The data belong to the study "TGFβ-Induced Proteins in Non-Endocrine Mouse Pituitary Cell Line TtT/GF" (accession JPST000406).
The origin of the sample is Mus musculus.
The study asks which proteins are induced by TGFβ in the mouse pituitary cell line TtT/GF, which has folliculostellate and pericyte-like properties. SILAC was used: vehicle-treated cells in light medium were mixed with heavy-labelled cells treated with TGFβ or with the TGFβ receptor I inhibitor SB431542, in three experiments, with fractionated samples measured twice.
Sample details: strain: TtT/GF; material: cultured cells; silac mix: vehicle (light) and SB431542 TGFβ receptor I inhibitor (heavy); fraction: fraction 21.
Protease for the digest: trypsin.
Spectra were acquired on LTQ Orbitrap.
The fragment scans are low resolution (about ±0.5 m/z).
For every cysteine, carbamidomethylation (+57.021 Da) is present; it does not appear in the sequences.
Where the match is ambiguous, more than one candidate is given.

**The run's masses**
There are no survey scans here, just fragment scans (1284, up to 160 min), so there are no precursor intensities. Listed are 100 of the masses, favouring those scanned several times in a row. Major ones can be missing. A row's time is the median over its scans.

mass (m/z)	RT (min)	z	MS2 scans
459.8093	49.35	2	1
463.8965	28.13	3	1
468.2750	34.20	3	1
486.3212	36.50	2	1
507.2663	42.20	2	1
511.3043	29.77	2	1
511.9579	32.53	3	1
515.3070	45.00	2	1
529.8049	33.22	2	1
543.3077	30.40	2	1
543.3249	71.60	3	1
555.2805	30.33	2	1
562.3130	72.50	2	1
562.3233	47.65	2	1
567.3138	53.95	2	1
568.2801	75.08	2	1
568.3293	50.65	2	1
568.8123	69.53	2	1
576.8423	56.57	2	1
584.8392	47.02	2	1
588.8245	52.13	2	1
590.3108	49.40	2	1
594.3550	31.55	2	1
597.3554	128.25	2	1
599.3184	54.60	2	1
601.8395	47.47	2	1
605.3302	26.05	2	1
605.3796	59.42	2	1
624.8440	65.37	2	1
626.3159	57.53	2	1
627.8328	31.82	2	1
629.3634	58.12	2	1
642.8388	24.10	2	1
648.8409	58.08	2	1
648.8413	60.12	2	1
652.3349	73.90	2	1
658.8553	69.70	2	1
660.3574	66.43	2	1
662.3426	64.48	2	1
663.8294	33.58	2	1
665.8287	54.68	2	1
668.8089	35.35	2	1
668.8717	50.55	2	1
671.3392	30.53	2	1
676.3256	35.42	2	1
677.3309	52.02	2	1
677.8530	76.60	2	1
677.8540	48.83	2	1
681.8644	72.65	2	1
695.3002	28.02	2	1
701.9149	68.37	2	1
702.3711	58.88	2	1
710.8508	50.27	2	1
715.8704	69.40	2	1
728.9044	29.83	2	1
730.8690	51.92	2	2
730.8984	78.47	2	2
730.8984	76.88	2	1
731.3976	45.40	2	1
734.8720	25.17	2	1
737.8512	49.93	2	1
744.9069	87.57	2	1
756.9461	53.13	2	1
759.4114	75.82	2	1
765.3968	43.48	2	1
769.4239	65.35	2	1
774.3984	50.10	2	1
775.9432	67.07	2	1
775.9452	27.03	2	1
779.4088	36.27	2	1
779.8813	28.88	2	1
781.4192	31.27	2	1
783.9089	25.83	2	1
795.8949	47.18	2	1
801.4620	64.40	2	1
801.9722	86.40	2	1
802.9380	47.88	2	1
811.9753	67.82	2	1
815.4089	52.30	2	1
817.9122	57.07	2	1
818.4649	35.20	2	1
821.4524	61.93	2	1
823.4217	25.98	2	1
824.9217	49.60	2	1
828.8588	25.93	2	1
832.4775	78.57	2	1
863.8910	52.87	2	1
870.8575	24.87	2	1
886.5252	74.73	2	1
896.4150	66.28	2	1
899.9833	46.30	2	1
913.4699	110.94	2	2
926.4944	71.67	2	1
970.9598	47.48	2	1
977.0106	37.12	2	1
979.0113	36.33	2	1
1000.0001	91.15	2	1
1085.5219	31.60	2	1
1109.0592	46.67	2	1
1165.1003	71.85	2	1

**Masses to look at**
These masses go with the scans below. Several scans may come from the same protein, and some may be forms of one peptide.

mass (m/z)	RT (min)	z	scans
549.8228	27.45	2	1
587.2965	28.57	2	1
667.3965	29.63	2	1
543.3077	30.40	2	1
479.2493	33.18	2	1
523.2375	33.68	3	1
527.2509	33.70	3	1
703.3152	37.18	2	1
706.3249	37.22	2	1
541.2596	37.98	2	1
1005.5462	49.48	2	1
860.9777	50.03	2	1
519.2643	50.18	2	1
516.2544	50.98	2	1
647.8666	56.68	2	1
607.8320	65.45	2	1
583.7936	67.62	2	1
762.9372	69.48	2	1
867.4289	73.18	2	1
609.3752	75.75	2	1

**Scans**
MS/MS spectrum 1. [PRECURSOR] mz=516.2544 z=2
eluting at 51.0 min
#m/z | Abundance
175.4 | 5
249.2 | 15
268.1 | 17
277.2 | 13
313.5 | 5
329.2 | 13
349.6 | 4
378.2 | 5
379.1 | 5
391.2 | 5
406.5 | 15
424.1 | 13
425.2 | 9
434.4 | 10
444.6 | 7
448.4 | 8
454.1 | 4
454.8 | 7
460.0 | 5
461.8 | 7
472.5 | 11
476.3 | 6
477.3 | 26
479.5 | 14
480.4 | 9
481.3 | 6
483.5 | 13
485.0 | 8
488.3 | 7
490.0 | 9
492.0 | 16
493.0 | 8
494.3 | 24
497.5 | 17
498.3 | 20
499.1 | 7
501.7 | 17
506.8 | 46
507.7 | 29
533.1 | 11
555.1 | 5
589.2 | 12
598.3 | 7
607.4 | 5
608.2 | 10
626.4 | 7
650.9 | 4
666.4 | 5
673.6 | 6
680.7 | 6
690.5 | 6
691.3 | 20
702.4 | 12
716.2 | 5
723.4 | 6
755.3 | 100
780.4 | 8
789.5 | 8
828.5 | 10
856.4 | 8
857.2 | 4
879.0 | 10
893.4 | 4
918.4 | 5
Match: IYFMAGSSR, 99%
Peak assignments:
a2 249.2
b2 277.2
y7²⁺ 378.2
b3 424.1
y5 477.3
p-H2O²⁺ 506.8
b4 555.1
a5 598.3
y6 608.2
b5 626.4
y7 755.3
y8 918.4

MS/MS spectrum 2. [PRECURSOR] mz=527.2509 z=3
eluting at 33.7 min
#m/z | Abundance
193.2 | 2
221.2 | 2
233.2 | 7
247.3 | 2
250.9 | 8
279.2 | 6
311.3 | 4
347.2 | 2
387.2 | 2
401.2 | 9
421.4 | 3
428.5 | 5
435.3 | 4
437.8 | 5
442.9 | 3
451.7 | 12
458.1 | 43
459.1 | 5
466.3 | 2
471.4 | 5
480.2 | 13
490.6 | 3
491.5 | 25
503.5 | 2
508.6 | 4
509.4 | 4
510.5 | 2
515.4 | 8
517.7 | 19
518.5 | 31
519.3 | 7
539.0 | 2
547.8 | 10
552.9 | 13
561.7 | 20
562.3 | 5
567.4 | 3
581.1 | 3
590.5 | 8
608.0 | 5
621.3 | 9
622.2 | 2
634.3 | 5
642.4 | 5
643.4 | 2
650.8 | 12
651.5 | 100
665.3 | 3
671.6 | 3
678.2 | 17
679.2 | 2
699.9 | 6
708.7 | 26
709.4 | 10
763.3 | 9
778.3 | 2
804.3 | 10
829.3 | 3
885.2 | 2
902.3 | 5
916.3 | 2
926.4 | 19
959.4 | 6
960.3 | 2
Match: YDSR(+6)PGGYGYGYGR(+6), 99%
Peak assignments:
a2 250.9
b2 279.2
y3 401.2
y7²⁺ 421.4
b8²⁺ 451.7
y4 458.1
y4 M+1 459.1
b9²⁺ 480.2
b10-H2O²⁺ 552.9
b10²⁺ 561.7
y5 621.3
y5 M+1 622.2
y12²⁺ 651.5
y6 678.2
y6 M+1 679.2
y13²⁺ 708.7
b8 902.3
b9 959.4
b9 M+1 960.3

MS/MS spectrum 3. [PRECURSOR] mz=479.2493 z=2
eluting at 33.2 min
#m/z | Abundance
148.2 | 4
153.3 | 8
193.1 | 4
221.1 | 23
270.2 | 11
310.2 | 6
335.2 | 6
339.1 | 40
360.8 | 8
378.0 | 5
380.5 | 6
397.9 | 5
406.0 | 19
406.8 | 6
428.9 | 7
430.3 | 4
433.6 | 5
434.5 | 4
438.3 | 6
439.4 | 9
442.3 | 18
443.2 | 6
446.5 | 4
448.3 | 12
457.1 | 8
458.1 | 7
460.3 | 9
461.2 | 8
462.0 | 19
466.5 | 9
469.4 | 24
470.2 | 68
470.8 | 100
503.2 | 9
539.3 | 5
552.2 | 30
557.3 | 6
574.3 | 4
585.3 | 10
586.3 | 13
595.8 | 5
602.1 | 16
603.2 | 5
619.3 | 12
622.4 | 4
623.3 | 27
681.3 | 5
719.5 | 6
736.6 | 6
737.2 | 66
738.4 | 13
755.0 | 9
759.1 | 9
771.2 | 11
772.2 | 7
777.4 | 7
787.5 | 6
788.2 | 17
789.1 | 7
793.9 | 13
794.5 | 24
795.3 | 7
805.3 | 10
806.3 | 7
Match: YGNANVWK(+6), 99%
Peak assignments:
a2 193.1
b2 221.1
b3 335.2
y2 339.1
b4 406.0
y3 438.3
p-H2O²⁺ 470.2
b5-NH3 503.2
y4 552.2
b6-NH3 602.1
b6-NH3 M+1 603.2
b6 619.3
y5 623.3
y6 737.2
y6 M+1 738.4
b7-NH3 788.2
b7-NH3 M+1 789.1
y7 794.5
y7 M+1 795.3
b7 805.3
b7 M+1 806.3

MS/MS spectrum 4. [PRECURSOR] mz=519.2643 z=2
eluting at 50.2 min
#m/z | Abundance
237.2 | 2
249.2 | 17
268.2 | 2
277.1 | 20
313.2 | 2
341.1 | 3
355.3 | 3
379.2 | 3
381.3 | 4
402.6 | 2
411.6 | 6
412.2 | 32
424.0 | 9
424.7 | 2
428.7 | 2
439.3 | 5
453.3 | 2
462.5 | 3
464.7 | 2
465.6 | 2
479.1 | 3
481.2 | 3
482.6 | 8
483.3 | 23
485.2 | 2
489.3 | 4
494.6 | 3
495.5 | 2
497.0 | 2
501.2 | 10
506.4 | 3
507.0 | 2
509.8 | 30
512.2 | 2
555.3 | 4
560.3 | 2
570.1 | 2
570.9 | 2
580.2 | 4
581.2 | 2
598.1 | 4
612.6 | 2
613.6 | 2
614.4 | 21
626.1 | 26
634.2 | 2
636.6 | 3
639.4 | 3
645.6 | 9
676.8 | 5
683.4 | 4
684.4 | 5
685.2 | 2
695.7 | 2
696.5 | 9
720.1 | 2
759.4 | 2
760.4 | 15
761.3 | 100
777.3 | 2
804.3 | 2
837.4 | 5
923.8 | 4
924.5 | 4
Relative to scan 1, the neutral mass is about 6.02 Da heavier. The peaks in common include that scan's b2, b3, b4 and b5. Moved by the same mass: scan 1's y5 to 483.3, y6 to 614.4, y7 to 761.3, y8 to 924.5.
Match: IYFMAGSSR(+6), 99%
Peak assignments:
a2 249.2
b2 277.1
y3 355.3
y4 412.2
b3 424.0
y5 483.3
b4 555.3
y6 614.4
b5 626.1
b6 683.4
y7 761.3
y8 924.5

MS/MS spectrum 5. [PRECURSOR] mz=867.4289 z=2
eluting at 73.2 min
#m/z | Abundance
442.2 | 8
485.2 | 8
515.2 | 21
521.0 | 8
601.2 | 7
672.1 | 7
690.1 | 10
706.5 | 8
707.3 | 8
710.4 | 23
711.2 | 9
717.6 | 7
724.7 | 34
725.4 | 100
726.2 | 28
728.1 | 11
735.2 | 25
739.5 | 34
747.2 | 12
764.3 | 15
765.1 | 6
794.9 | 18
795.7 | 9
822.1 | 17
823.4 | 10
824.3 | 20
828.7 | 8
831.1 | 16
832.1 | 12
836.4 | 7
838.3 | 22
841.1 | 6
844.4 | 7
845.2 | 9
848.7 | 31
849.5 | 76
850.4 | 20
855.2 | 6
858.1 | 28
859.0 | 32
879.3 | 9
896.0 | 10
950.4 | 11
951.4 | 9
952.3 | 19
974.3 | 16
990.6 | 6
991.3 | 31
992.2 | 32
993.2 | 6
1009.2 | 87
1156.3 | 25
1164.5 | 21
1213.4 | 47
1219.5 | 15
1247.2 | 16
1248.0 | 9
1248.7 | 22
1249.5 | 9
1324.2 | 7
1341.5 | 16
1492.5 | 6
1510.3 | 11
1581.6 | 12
Match: YTQQGFGNLPICMAK(+6), 99%
Peak assignments:
y4 515.2
b4 521.0
y6 or b6 725.4
y13²⁺ 735.2
b7-NH3 765.1
y7 838.3
p-H2O²⁺ 858.1
b8-NH3 879.3
b8 896.0
y8 952.3
b9-H2O 991.3
b9-NH3 or y9-NH3 992.2
y9 or b9 1009.2
y10 1156.3
y11 1213.4
b11 1219.5
y12 1341.5
b13-H2O 1492.5
b14 1581.6

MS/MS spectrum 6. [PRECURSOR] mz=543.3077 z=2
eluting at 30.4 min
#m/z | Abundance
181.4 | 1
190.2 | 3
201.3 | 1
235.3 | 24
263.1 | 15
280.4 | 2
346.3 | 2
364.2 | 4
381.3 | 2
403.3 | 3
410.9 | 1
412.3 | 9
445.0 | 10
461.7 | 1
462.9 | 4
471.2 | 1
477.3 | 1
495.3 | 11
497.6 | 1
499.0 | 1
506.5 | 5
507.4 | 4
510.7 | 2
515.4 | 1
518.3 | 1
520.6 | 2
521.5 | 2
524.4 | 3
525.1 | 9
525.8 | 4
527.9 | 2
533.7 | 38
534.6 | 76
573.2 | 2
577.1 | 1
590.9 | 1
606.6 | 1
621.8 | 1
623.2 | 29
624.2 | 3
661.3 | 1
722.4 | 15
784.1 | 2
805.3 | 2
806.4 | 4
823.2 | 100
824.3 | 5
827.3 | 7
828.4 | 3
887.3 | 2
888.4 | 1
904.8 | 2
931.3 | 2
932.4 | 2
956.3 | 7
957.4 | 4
Match: YVTVQNTVR(+6), 99%
Peak assignments:
a2 235.3
b2 263.1
y3 381.3
y7-H2O²⁺ 403.3
y7²⁺ 412.3
y4 495.3
p-H2O²⁺ 534.6
b5-H2O 573.2
y5 623.2
y5 M+1 624.2
y6 722.4
y7 823.2
y7 M+1 824.3
b8-H2O 887.3

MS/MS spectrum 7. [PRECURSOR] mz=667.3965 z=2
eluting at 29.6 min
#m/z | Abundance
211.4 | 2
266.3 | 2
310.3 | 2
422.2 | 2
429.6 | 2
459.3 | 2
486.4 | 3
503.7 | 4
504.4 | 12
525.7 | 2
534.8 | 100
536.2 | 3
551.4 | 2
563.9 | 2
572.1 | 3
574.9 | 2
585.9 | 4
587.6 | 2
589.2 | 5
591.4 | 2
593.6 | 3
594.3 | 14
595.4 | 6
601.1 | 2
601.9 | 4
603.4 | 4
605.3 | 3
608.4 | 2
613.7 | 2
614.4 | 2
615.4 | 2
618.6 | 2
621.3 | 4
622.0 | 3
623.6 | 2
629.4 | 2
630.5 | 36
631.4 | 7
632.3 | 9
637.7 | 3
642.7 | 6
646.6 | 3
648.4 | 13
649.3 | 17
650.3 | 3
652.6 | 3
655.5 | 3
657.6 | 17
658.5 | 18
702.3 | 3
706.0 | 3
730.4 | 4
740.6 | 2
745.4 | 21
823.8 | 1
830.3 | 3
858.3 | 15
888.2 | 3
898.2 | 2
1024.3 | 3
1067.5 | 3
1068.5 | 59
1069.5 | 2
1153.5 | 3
Match: MK(+6)PILLQGHER(+6), 99%
Peak assignments:
y7²⁺ 429.6
y4 504.4
y9²⁺ 534.8
b5 589.2
y10²⁺ 601.9
y5 632.3
p-H2O²⁺ 658.5
b6 702.3
y6 745.4
b7 830.3
y7 858.3
y9 1068.5
y9 M+1 1069.5
b10 1153.5

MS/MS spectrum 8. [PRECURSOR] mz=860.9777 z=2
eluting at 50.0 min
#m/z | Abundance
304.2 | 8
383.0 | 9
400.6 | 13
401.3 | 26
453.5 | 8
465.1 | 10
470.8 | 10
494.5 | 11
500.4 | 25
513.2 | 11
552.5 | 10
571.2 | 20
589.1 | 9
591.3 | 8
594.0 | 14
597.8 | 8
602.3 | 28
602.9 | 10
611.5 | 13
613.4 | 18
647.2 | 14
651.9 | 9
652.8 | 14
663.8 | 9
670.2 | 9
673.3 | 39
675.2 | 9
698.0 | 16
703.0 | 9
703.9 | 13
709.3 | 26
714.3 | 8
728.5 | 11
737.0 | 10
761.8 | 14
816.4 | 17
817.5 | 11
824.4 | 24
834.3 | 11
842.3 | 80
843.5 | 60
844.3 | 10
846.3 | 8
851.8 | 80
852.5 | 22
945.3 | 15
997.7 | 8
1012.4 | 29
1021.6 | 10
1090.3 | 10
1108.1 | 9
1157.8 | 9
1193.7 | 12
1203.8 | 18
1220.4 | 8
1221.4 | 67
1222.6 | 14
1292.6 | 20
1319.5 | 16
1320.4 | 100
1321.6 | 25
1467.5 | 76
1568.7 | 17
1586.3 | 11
Match: VFEGNR(+6)PTNSIVFTK(+6), 99%
Peak assignments:
y3 401.3
y4 500.4
y5 613.4
y12²⁺ 673.3
b6 709.3
p-H2O²⁺ 851.8
y9 1012.4
b10-H2O 1090.3
b11 1221.4
b11 M+1 1222.6
b12 1320.4
b12 M+1 1321.6
b13 1467.5
b14 1568.7

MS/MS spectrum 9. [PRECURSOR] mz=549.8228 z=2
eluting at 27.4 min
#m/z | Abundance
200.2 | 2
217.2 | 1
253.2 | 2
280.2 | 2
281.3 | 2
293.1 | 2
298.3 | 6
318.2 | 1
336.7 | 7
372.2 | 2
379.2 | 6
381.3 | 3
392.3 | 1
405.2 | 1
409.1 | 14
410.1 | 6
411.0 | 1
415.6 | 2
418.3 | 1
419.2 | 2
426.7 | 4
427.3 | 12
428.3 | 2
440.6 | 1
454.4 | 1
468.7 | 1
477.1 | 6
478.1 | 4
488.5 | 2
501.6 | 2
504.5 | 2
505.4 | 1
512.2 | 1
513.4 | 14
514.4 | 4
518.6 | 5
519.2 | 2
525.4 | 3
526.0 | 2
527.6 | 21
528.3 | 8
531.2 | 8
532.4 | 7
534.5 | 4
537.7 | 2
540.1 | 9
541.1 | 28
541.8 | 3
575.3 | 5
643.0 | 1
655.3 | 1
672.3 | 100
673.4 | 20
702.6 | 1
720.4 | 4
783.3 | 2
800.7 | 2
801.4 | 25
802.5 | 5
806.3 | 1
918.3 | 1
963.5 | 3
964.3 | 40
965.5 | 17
Match: K(+6)YEPPVPTR(+6), 99%
Peak assignments:
b2-H2O 280.2
b2-NH3 281.3
b2 298.3
y6²⁺ 336.7
y3 379.2
b3-H2O 409.1
b3 427.3
b3 M+1 428.3
p-H2O²⁺ 541.1
y5 575.3
y6 672.3
y6 M+1 673.4
b6 720.4
y7 801.4
y7 M+1 802.5
y8 964.3
y8 M+1 965.5

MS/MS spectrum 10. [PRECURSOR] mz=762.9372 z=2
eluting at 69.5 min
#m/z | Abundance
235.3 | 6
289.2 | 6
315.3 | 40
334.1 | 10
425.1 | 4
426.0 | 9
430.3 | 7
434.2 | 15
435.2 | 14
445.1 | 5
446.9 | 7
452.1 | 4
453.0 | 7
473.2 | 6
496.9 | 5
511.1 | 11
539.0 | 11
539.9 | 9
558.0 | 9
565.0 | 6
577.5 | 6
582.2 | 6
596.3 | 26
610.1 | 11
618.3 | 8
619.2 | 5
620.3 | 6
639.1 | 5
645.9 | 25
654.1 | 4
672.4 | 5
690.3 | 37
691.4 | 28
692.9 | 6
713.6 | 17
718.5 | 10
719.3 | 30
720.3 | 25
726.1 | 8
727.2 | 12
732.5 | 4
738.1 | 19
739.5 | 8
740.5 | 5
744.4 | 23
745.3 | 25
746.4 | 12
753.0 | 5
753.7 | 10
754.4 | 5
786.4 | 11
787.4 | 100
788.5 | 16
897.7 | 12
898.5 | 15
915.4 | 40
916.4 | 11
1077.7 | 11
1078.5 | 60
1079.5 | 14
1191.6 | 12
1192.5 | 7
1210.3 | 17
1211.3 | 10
Match: YAVLYQPLFDK(+6)R(+6), 99%
Peak assignments:
y2 315.3
b3 334.1
y3 430.3
a5 582.2
y9²⁺ 596.3
b5 610.1
y10²⁺ 645.9
y5 690.3
b6 738.1
p-H2O²⁺ 753.7
y6 787.4
y6 M+1 788.5
y7-NH3 898.5
y7 915.4
y7 M+1 916.4
y8 1078.5
y8 M+1 1079.5
y9 1191.6

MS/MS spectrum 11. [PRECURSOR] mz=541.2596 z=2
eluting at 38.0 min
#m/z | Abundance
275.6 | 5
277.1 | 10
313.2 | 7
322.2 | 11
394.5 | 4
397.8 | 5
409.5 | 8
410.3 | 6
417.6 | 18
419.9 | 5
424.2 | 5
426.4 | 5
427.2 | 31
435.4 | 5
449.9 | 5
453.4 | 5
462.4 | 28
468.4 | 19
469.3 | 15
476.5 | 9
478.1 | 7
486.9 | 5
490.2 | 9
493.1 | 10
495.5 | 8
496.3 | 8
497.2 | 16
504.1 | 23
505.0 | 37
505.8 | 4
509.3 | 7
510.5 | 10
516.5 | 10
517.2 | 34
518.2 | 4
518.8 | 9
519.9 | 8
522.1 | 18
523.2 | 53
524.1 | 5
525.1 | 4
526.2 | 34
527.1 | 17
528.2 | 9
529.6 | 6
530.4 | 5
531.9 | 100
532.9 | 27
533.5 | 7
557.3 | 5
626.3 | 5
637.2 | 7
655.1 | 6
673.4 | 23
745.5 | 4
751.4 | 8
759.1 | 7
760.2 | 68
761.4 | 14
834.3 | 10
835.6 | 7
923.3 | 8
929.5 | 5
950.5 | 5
Match: TGYSFVNCK(+6), 99%
Peak assignments:
y2 313.2
b3 322.2
y3 427.2
y7²⁺ 462.4
y4-NH3 509.3
y4 526.2
p-H2O²⁺ 531.9
b6-H2O 637.2
y5 673.4
b7-H2O 751.4
y6 760.2
y7 923.3
b8 929.5

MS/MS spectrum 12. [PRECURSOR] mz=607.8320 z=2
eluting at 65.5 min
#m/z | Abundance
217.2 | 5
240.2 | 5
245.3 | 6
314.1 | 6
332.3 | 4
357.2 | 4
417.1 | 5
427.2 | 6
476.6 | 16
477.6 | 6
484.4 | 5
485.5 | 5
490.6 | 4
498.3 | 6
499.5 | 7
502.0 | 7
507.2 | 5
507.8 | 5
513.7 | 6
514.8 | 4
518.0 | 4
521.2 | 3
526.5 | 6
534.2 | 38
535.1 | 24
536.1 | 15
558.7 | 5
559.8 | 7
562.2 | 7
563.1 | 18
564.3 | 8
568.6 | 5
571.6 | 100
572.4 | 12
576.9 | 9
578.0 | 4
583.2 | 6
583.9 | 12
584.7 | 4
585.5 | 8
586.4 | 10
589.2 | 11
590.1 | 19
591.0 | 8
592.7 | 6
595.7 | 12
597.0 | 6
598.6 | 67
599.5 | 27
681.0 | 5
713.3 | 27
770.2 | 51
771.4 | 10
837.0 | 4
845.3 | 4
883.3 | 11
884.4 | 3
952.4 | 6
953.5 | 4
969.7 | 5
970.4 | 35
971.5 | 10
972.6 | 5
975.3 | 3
Match: FPSLGPYNVSK(+6), 99%
Peak assignments:
b3-H2O 314.1
a4 417.1
b4-H2O 427.2
y9-H2O²⁺ 476.6
y10²⁺ 534.2
p-H2O²⁺ 598.6
y6 713.3
y7 770.2
y7 M+1 771.4
y8 883.3
y8 M+1 884.4
y9-H2O 952.4
y9 970.4
y9 M+1 971.5
b9 975.3

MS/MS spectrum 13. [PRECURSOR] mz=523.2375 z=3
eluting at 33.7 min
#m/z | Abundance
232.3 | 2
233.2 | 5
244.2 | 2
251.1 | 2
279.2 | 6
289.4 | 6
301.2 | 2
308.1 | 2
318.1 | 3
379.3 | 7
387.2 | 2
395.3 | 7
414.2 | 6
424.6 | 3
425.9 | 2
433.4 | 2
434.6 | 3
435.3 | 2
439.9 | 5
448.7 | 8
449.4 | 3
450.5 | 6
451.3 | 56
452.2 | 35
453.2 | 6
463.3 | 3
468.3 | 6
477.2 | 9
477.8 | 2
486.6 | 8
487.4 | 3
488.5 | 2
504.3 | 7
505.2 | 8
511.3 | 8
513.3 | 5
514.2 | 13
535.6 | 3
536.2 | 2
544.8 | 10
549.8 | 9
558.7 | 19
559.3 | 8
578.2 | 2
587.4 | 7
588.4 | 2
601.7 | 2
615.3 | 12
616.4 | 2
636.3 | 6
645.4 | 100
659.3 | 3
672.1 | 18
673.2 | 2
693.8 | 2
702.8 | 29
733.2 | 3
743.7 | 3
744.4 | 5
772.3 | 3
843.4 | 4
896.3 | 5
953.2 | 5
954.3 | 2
Match: YDSRPGGYGYGYGR, 99%
Peak assignments:
a2 251.1
y3 395.3
b8²⁺ 448.7
b9²⁺ 477.2
b4-H2O 504.3
b4-NH3 505.2
b10-H2O²⁺ 549.8
b10²⁺ 558.7
b11²⁺ 587.4
y5 615.3
y5 M+1 616.4
y12²⁺ 645.4
y6 672.1
y6 M+1 673.2
y13²⁺ 702.8
b7 733.2
b8 896.3

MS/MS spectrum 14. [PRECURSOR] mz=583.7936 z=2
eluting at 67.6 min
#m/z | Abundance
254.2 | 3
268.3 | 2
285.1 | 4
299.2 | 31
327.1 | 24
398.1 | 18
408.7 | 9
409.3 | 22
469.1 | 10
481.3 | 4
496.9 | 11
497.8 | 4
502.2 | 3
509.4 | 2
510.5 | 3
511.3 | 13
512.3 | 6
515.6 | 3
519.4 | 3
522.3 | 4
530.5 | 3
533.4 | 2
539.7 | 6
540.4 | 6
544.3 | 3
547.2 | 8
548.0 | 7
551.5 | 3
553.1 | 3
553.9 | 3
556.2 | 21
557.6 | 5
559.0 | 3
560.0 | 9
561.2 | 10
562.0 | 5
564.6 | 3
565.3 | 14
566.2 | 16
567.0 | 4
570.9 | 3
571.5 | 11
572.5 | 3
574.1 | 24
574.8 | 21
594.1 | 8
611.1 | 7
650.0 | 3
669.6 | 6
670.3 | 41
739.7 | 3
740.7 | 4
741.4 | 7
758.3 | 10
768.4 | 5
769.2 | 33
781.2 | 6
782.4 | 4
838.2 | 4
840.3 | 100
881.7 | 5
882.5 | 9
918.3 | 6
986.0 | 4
Match: YYAVNFPMR(+6), 99%
Peak assignments:
a2 299.2
b2 327.1
b3 398.1
y3 409.3
y4 556.2
p-H2O²⁺ 574.8
b5-NH3 594.1
b5 611.1
y5 670.3
b6-NH3 741.4
b6 758.3
y6 769.2
b7-NH3 838.2
y7 840.3

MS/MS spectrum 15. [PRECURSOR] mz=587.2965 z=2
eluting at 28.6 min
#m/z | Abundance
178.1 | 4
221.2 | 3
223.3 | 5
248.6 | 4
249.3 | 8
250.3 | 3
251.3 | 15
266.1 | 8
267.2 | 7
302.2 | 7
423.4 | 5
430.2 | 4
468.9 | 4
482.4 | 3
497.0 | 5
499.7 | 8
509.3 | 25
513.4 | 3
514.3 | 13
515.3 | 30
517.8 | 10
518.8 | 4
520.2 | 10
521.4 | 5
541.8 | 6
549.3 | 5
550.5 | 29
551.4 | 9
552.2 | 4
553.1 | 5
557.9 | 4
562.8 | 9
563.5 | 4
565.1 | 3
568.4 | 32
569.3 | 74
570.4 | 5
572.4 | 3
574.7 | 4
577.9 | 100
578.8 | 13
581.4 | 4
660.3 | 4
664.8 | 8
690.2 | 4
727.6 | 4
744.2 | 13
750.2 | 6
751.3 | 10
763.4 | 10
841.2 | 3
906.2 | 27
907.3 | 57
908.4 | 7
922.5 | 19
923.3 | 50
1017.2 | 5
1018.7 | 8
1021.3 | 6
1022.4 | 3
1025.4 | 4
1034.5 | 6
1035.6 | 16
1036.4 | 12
Match: HLCAVYYNK(+6), 99%
Peak assignments:
b2 251.3
y3 430.2
p-H2O²⁺ 577.9
b5 581.4
b6 744.2
y6 763.4
y7-NH3 906.2
b7 907.3
b7 M+1 908.4
y7 923.3
b8 1021.3
b8 M+1 1022.4

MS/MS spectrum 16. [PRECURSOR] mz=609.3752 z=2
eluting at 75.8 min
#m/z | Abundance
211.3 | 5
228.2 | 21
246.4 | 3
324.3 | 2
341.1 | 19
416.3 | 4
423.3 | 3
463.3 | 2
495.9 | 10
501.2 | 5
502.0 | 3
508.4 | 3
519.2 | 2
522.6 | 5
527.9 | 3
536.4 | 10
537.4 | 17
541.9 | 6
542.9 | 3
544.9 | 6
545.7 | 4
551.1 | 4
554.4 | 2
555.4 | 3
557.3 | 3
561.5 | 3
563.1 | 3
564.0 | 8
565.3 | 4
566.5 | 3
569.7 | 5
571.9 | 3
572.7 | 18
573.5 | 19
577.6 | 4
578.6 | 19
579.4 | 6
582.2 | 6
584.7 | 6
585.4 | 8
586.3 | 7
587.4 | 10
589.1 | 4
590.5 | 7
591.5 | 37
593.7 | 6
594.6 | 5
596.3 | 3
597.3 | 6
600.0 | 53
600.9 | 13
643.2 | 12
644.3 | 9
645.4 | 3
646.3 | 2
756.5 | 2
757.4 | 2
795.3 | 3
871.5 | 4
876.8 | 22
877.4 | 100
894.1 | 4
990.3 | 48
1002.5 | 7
Match: VQIPIMLVGNK(+6), 98%
Peak assignments:
b2 228.2
b3 341.1
y4 423.3
y9²⁺ 495.9
y5 536.4
p-H2O²⁺ 600.0
b7 795.3
y8 877.4
y9 990.3

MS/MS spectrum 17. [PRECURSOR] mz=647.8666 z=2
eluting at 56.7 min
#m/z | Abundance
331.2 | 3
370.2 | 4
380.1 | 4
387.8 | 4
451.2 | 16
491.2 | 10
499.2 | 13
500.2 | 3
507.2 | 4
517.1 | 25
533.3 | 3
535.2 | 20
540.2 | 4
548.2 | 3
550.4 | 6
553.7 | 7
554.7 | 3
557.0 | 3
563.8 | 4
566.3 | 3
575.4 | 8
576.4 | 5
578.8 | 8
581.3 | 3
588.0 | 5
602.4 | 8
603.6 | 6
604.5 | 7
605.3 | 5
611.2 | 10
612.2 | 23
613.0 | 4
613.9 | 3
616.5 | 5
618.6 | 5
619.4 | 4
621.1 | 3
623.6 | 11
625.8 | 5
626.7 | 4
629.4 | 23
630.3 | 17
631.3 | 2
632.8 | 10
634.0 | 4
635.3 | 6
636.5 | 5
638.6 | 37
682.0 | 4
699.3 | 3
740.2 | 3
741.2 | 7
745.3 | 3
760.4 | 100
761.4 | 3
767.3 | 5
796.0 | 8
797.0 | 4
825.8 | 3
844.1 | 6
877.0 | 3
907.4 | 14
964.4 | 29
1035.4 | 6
Match: TSAAGFPLVAAQR(+6), 99%
Peak assignments:
b4 331.2
b5-H2O 370.2
y3 380.1
y4 451.2
b6-H2O 517.1
y5-NH3 533.3
b6 535.2
y5 550.4
p-H2O²⁺ 638.6
b8 745.3
y7 760.4
y7 M+1 761.4
y8 907.4
y9 964.4

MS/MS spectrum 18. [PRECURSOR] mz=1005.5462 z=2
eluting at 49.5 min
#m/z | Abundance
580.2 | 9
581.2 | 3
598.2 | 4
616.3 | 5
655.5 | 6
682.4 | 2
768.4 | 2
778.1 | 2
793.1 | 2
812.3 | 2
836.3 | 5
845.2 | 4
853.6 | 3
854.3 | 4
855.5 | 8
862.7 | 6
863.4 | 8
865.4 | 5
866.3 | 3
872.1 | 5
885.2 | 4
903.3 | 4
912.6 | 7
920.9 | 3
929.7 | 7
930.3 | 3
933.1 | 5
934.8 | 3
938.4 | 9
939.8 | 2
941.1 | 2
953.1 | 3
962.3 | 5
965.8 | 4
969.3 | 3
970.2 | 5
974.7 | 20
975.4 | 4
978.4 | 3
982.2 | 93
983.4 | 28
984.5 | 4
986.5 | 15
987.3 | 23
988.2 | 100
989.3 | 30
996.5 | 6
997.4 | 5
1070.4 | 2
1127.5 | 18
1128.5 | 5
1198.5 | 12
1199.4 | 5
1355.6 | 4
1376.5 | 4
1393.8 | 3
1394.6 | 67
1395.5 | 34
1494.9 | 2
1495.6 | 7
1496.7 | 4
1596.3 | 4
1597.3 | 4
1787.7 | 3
Match: SVVQTTPVAGSQSLSSGTVAK(+6), 99%
Peak assignments:
b6-H2O 598.2
b6 616.3
y8 768.4
b8 812.3
y18²⁺ 863.4
b9-H2O 865.4
p-H2O²⁺ 996.5
y11 1070.4
y12 1127.5
y12 M+1 1128.5
y13 1198.5
y13 M+1 1199.4
b14 1355.6
y15-H2O 1376.5
y15 1394.6
y15 M+1 1395.5
y16 1495.6
y16 M+1 1496.7

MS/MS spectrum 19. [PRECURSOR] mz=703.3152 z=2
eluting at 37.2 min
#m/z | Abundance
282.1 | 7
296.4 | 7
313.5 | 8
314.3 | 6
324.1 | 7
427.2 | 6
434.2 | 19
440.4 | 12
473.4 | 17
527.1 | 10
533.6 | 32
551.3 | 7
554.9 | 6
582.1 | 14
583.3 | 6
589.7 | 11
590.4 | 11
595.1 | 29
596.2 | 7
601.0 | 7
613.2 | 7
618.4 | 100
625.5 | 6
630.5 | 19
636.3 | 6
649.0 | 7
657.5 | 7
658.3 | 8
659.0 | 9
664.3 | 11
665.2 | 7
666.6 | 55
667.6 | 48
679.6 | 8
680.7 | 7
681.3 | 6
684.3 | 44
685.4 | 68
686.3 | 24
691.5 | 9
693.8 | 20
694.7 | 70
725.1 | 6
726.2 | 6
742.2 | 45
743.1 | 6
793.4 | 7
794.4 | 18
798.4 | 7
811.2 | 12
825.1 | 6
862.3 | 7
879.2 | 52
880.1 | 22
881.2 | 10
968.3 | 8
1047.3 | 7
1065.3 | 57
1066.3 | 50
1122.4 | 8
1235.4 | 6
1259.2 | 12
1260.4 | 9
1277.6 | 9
Match: AVGIWHCGSCMK, 99%
Peak assignments:
y7²⁺ 440.4
b5 527.1
y8²⁺ 533.6
y5 582.1
y9²⁺ 589.7
y10²⁺ 618.4
b11²⁺ 630.5
a6 636.3
b6 664.3
y6-NH3 725.1
y6 742.2
y6 M+1 743.1
y7-NH3 862.3
y7 879.2
y7 M+1 880.1
b9 968.3
y8-H2O 1047.3
y8 1065.3
y10 1235.4
b11 1259.2

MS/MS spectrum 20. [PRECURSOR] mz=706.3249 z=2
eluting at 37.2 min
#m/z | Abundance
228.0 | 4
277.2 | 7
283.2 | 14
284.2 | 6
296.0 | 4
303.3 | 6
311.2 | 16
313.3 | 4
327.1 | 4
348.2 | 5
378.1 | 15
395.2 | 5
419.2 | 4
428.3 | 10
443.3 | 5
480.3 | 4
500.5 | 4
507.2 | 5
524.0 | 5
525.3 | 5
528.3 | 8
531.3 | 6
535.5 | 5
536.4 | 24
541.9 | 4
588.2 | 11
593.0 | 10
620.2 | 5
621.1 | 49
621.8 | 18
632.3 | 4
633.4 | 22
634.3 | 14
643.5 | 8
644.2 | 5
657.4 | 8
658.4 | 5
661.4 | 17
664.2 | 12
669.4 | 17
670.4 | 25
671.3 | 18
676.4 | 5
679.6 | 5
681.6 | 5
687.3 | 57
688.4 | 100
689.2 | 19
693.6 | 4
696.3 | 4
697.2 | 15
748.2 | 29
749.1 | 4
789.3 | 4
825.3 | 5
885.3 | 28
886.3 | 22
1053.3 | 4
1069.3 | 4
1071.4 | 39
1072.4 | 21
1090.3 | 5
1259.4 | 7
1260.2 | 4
Compared with scan 19, this peptide measures about 6.02 Da heavier. Shared peaks include scan 19's b6 and b11. Shifted by that mass, divided by the ion's charge: scan 19's y5 to 588.2, y6 to 748.2, y7 to 885.3, y8 to 1071.4, y8²⁺ to 536.4.
Match: AVGIWHCGSCMK(+6), 99%
Peak assignments:
b3 228.0
y8²⁺ 536.4
y5 588.2
y9²⁺ 593.0
y10²⁺ 621.1
b6 664.2
p-H2O²⁺ 697.2
y6 748.2
y6 M+1 749.1
y7 885.3
y8-H2O 1053.3
y8 1071.4
y8 M+1 1072.4
b11 1259.4
b11 M+1 1260.2

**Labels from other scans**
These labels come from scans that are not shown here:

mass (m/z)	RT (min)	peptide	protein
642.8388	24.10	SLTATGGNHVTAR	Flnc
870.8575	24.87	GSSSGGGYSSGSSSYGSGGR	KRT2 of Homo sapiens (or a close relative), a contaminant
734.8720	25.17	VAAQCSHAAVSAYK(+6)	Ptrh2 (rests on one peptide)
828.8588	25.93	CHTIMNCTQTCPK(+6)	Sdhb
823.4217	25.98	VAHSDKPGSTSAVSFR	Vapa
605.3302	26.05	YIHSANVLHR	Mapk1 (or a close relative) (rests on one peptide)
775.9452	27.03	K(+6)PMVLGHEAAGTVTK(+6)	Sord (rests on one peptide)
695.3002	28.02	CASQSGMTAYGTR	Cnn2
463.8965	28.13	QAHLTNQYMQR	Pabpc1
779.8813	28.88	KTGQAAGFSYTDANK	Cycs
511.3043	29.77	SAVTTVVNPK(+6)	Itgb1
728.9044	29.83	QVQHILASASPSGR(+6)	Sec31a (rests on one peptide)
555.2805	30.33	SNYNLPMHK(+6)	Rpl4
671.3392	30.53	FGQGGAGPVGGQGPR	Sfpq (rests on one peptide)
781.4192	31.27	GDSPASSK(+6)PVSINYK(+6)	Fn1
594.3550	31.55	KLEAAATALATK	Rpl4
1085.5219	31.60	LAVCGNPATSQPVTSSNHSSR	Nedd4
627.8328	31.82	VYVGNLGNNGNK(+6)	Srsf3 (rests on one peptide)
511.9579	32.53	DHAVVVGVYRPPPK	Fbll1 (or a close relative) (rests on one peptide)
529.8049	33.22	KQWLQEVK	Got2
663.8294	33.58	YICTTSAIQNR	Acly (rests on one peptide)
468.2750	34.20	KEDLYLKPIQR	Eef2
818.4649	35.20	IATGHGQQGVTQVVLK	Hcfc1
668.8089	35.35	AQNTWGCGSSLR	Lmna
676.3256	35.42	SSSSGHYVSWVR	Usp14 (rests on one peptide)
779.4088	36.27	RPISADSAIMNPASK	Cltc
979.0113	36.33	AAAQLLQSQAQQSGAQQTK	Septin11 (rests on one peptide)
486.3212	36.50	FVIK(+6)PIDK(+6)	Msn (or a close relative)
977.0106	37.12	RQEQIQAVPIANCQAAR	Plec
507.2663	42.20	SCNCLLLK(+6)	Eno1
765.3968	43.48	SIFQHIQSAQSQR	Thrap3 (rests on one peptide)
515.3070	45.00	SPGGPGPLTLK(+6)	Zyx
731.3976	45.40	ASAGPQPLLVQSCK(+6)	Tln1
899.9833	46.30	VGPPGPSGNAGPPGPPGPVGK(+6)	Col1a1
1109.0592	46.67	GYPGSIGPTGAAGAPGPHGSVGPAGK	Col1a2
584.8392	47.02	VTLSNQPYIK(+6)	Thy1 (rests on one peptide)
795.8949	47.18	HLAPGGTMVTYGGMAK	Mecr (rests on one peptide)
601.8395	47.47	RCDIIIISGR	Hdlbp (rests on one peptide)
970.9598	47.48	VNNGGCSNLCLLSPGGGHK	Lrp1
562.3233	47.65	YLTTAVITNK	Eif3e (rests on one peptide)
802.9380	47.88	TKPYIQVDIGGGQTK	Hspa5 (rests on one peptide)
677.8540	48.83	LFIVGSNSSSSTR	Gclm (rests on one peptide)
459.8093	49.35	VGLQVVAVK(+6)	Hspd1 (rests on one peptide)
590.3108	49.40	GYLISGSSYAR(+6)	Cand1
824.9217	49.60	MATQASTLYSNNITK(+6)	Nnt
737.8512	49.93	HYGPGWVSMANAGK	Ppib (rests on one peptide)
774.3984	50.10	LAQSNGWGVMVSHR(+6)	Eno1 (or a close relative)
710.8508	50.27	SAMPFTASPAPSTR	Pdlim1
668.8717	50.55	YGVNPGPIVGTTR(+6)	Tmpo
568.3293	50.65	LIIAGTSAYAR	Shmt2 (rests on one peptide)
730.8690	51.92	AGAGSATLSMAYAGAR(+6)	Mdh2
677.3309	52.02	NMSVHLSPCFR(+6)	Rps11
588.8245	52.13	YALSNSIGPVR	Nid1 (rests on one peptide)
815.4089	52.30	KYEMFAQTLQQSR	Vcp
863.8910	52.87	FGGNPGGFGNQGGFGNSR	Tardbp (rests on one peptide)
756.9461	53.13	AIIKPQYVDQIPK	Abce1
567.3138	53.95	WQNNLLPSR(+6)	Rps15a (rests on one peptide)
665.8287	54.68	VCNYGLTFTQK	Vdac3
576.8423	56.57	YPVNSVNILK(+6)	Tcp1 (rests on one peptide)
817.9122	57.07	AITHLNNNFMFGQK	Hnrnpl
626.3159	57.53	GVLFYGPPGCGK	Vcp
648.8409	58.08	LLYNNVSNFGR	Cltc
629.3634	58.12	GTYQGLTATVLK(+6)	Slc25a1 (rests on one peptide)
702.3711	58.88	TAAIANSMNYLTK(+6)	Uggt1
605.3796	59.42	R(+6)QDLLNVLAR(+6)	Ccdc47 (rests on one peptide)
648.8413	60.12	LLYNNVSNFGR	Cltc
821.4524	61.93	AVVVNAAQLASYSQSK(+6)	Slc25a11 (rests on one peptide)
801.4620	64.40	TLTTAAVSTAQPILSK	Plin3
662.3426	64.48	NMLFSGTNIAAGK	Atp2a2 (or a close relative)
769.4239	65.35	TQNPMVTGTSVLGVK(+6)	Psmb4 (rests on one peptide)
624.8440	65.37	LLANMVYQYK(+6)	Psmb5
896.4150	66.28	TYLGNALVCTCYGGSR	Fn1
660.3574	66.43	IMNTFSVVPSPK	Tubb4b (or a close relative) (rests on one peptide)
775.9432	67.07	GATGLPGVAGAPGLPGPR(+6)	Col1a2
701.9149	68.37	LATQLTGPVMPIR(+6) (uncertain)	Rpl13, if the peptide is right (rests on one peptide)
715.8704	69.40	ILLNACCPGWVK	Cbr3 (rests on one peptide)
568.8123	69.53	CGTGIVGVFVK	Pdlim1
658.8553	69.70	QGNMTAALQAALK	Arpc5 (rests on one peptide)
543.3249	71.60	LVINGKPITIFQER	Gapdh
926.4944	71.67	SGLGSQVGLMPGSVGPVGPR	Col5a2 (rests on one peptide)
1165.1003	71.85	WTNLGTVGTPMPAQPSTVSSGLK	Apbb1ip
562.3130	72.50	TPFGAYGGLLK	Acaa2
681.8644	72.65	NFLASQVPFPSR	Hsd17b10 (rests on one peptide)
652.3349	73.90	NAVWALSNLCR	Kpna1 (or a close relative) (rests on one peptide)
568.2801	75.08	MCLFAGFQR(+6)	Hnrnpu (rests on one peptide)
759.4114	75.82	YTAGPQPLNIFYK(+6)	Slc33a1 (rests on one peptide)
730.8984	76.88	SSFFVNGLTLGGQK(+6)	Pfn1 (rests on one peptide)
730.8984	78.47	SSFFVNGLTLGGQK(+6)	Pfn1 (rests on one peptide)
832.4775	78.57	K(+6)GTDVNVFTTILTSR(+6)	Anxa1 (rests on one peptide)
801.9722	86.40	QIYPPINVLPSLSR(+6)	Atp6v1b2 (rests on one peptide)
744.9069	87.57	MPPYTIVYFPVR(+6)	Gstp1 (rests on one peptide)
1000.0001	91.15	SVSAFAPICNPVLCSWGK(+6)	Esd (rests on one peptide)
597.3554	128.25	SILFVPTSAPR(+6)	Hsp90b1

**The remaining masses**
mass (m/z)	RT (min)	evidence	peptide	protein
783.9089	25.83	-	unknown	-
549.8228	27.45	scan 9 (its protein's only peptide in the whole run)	K(+6)YEPPVPTR(+6)	Psmc1 (rests on one peptide)
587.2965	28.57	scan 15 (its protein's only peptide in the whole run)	HLCAVYYNK(+6)	Farsb (rests on one peptide)
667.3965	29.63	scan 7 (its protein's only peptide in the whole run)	MK(+6)PILLQGHER(+6)	Eif3i (rests on one peptide)
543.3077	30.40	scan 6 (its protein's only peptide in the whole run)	YVTVQNTVR(+6)	Acot9 (or a close relative) (rests on one peptide)
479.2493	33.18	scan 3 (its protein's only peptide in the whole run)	YGNANVWK(+6)	Ppp2ca (or a close relative) (rests on one peptide)
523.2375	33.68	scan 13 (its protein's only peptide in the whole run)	YDSRPGGYGYGYGR	Rbm3 (rests on one peptide)
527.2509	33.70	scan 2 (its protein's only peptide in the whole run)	YDSR(+6)PGGYGYGYGR(+6)	Rbm3 (rests on one peptide)
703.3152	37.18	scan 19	AVGIWHCGSCMK	Rpl37a
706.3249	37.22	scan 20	AVGIWHCGSCMK(+6)	Rpl37a
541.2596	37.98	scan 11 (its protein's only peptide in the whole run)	TGYSFVNCK(+6)	Tsfm (rests on one peptide)
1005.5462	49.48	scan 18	SVVQTTPVAGSQSLSSGTVAK(+6)	Srrm2
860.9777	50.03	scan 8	VFEGNR(+6)PTNSIVFTK(+6)	Gpi
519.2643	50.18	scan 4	IYFMAGSSR(+6)	Hsp90b1
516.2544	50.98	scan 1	IYFMAGSSR	Hsp90b1
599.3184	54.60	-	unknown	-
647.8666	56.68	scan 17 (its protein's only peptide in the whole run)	TSAAGFPLVAAQR(+6)	Zc3hav1 (rests on one peptide)
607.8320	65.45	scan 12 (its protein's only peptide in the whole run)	FPSLGPYNVSK(+6)	Dhrs4 (rests on one peptide)
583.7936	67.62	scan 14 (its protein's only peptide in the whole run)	YYAVNFPMR(+6)	Hdac2 (rests on one peptide)
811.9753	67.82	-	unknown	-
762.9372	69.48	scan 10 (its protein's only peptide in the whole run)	YAVLYQPLFDK(+6)R(+6)	Nap1l1 (rests on one peptide)
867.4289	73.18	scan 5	YTQQGFGNLPICMAK(+6)	Mthfd1l
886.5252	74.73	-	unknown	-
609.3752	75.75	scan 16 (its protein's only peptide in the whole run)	VQIPIMLVGNK(+6)	Rheb (rests on one peptide)
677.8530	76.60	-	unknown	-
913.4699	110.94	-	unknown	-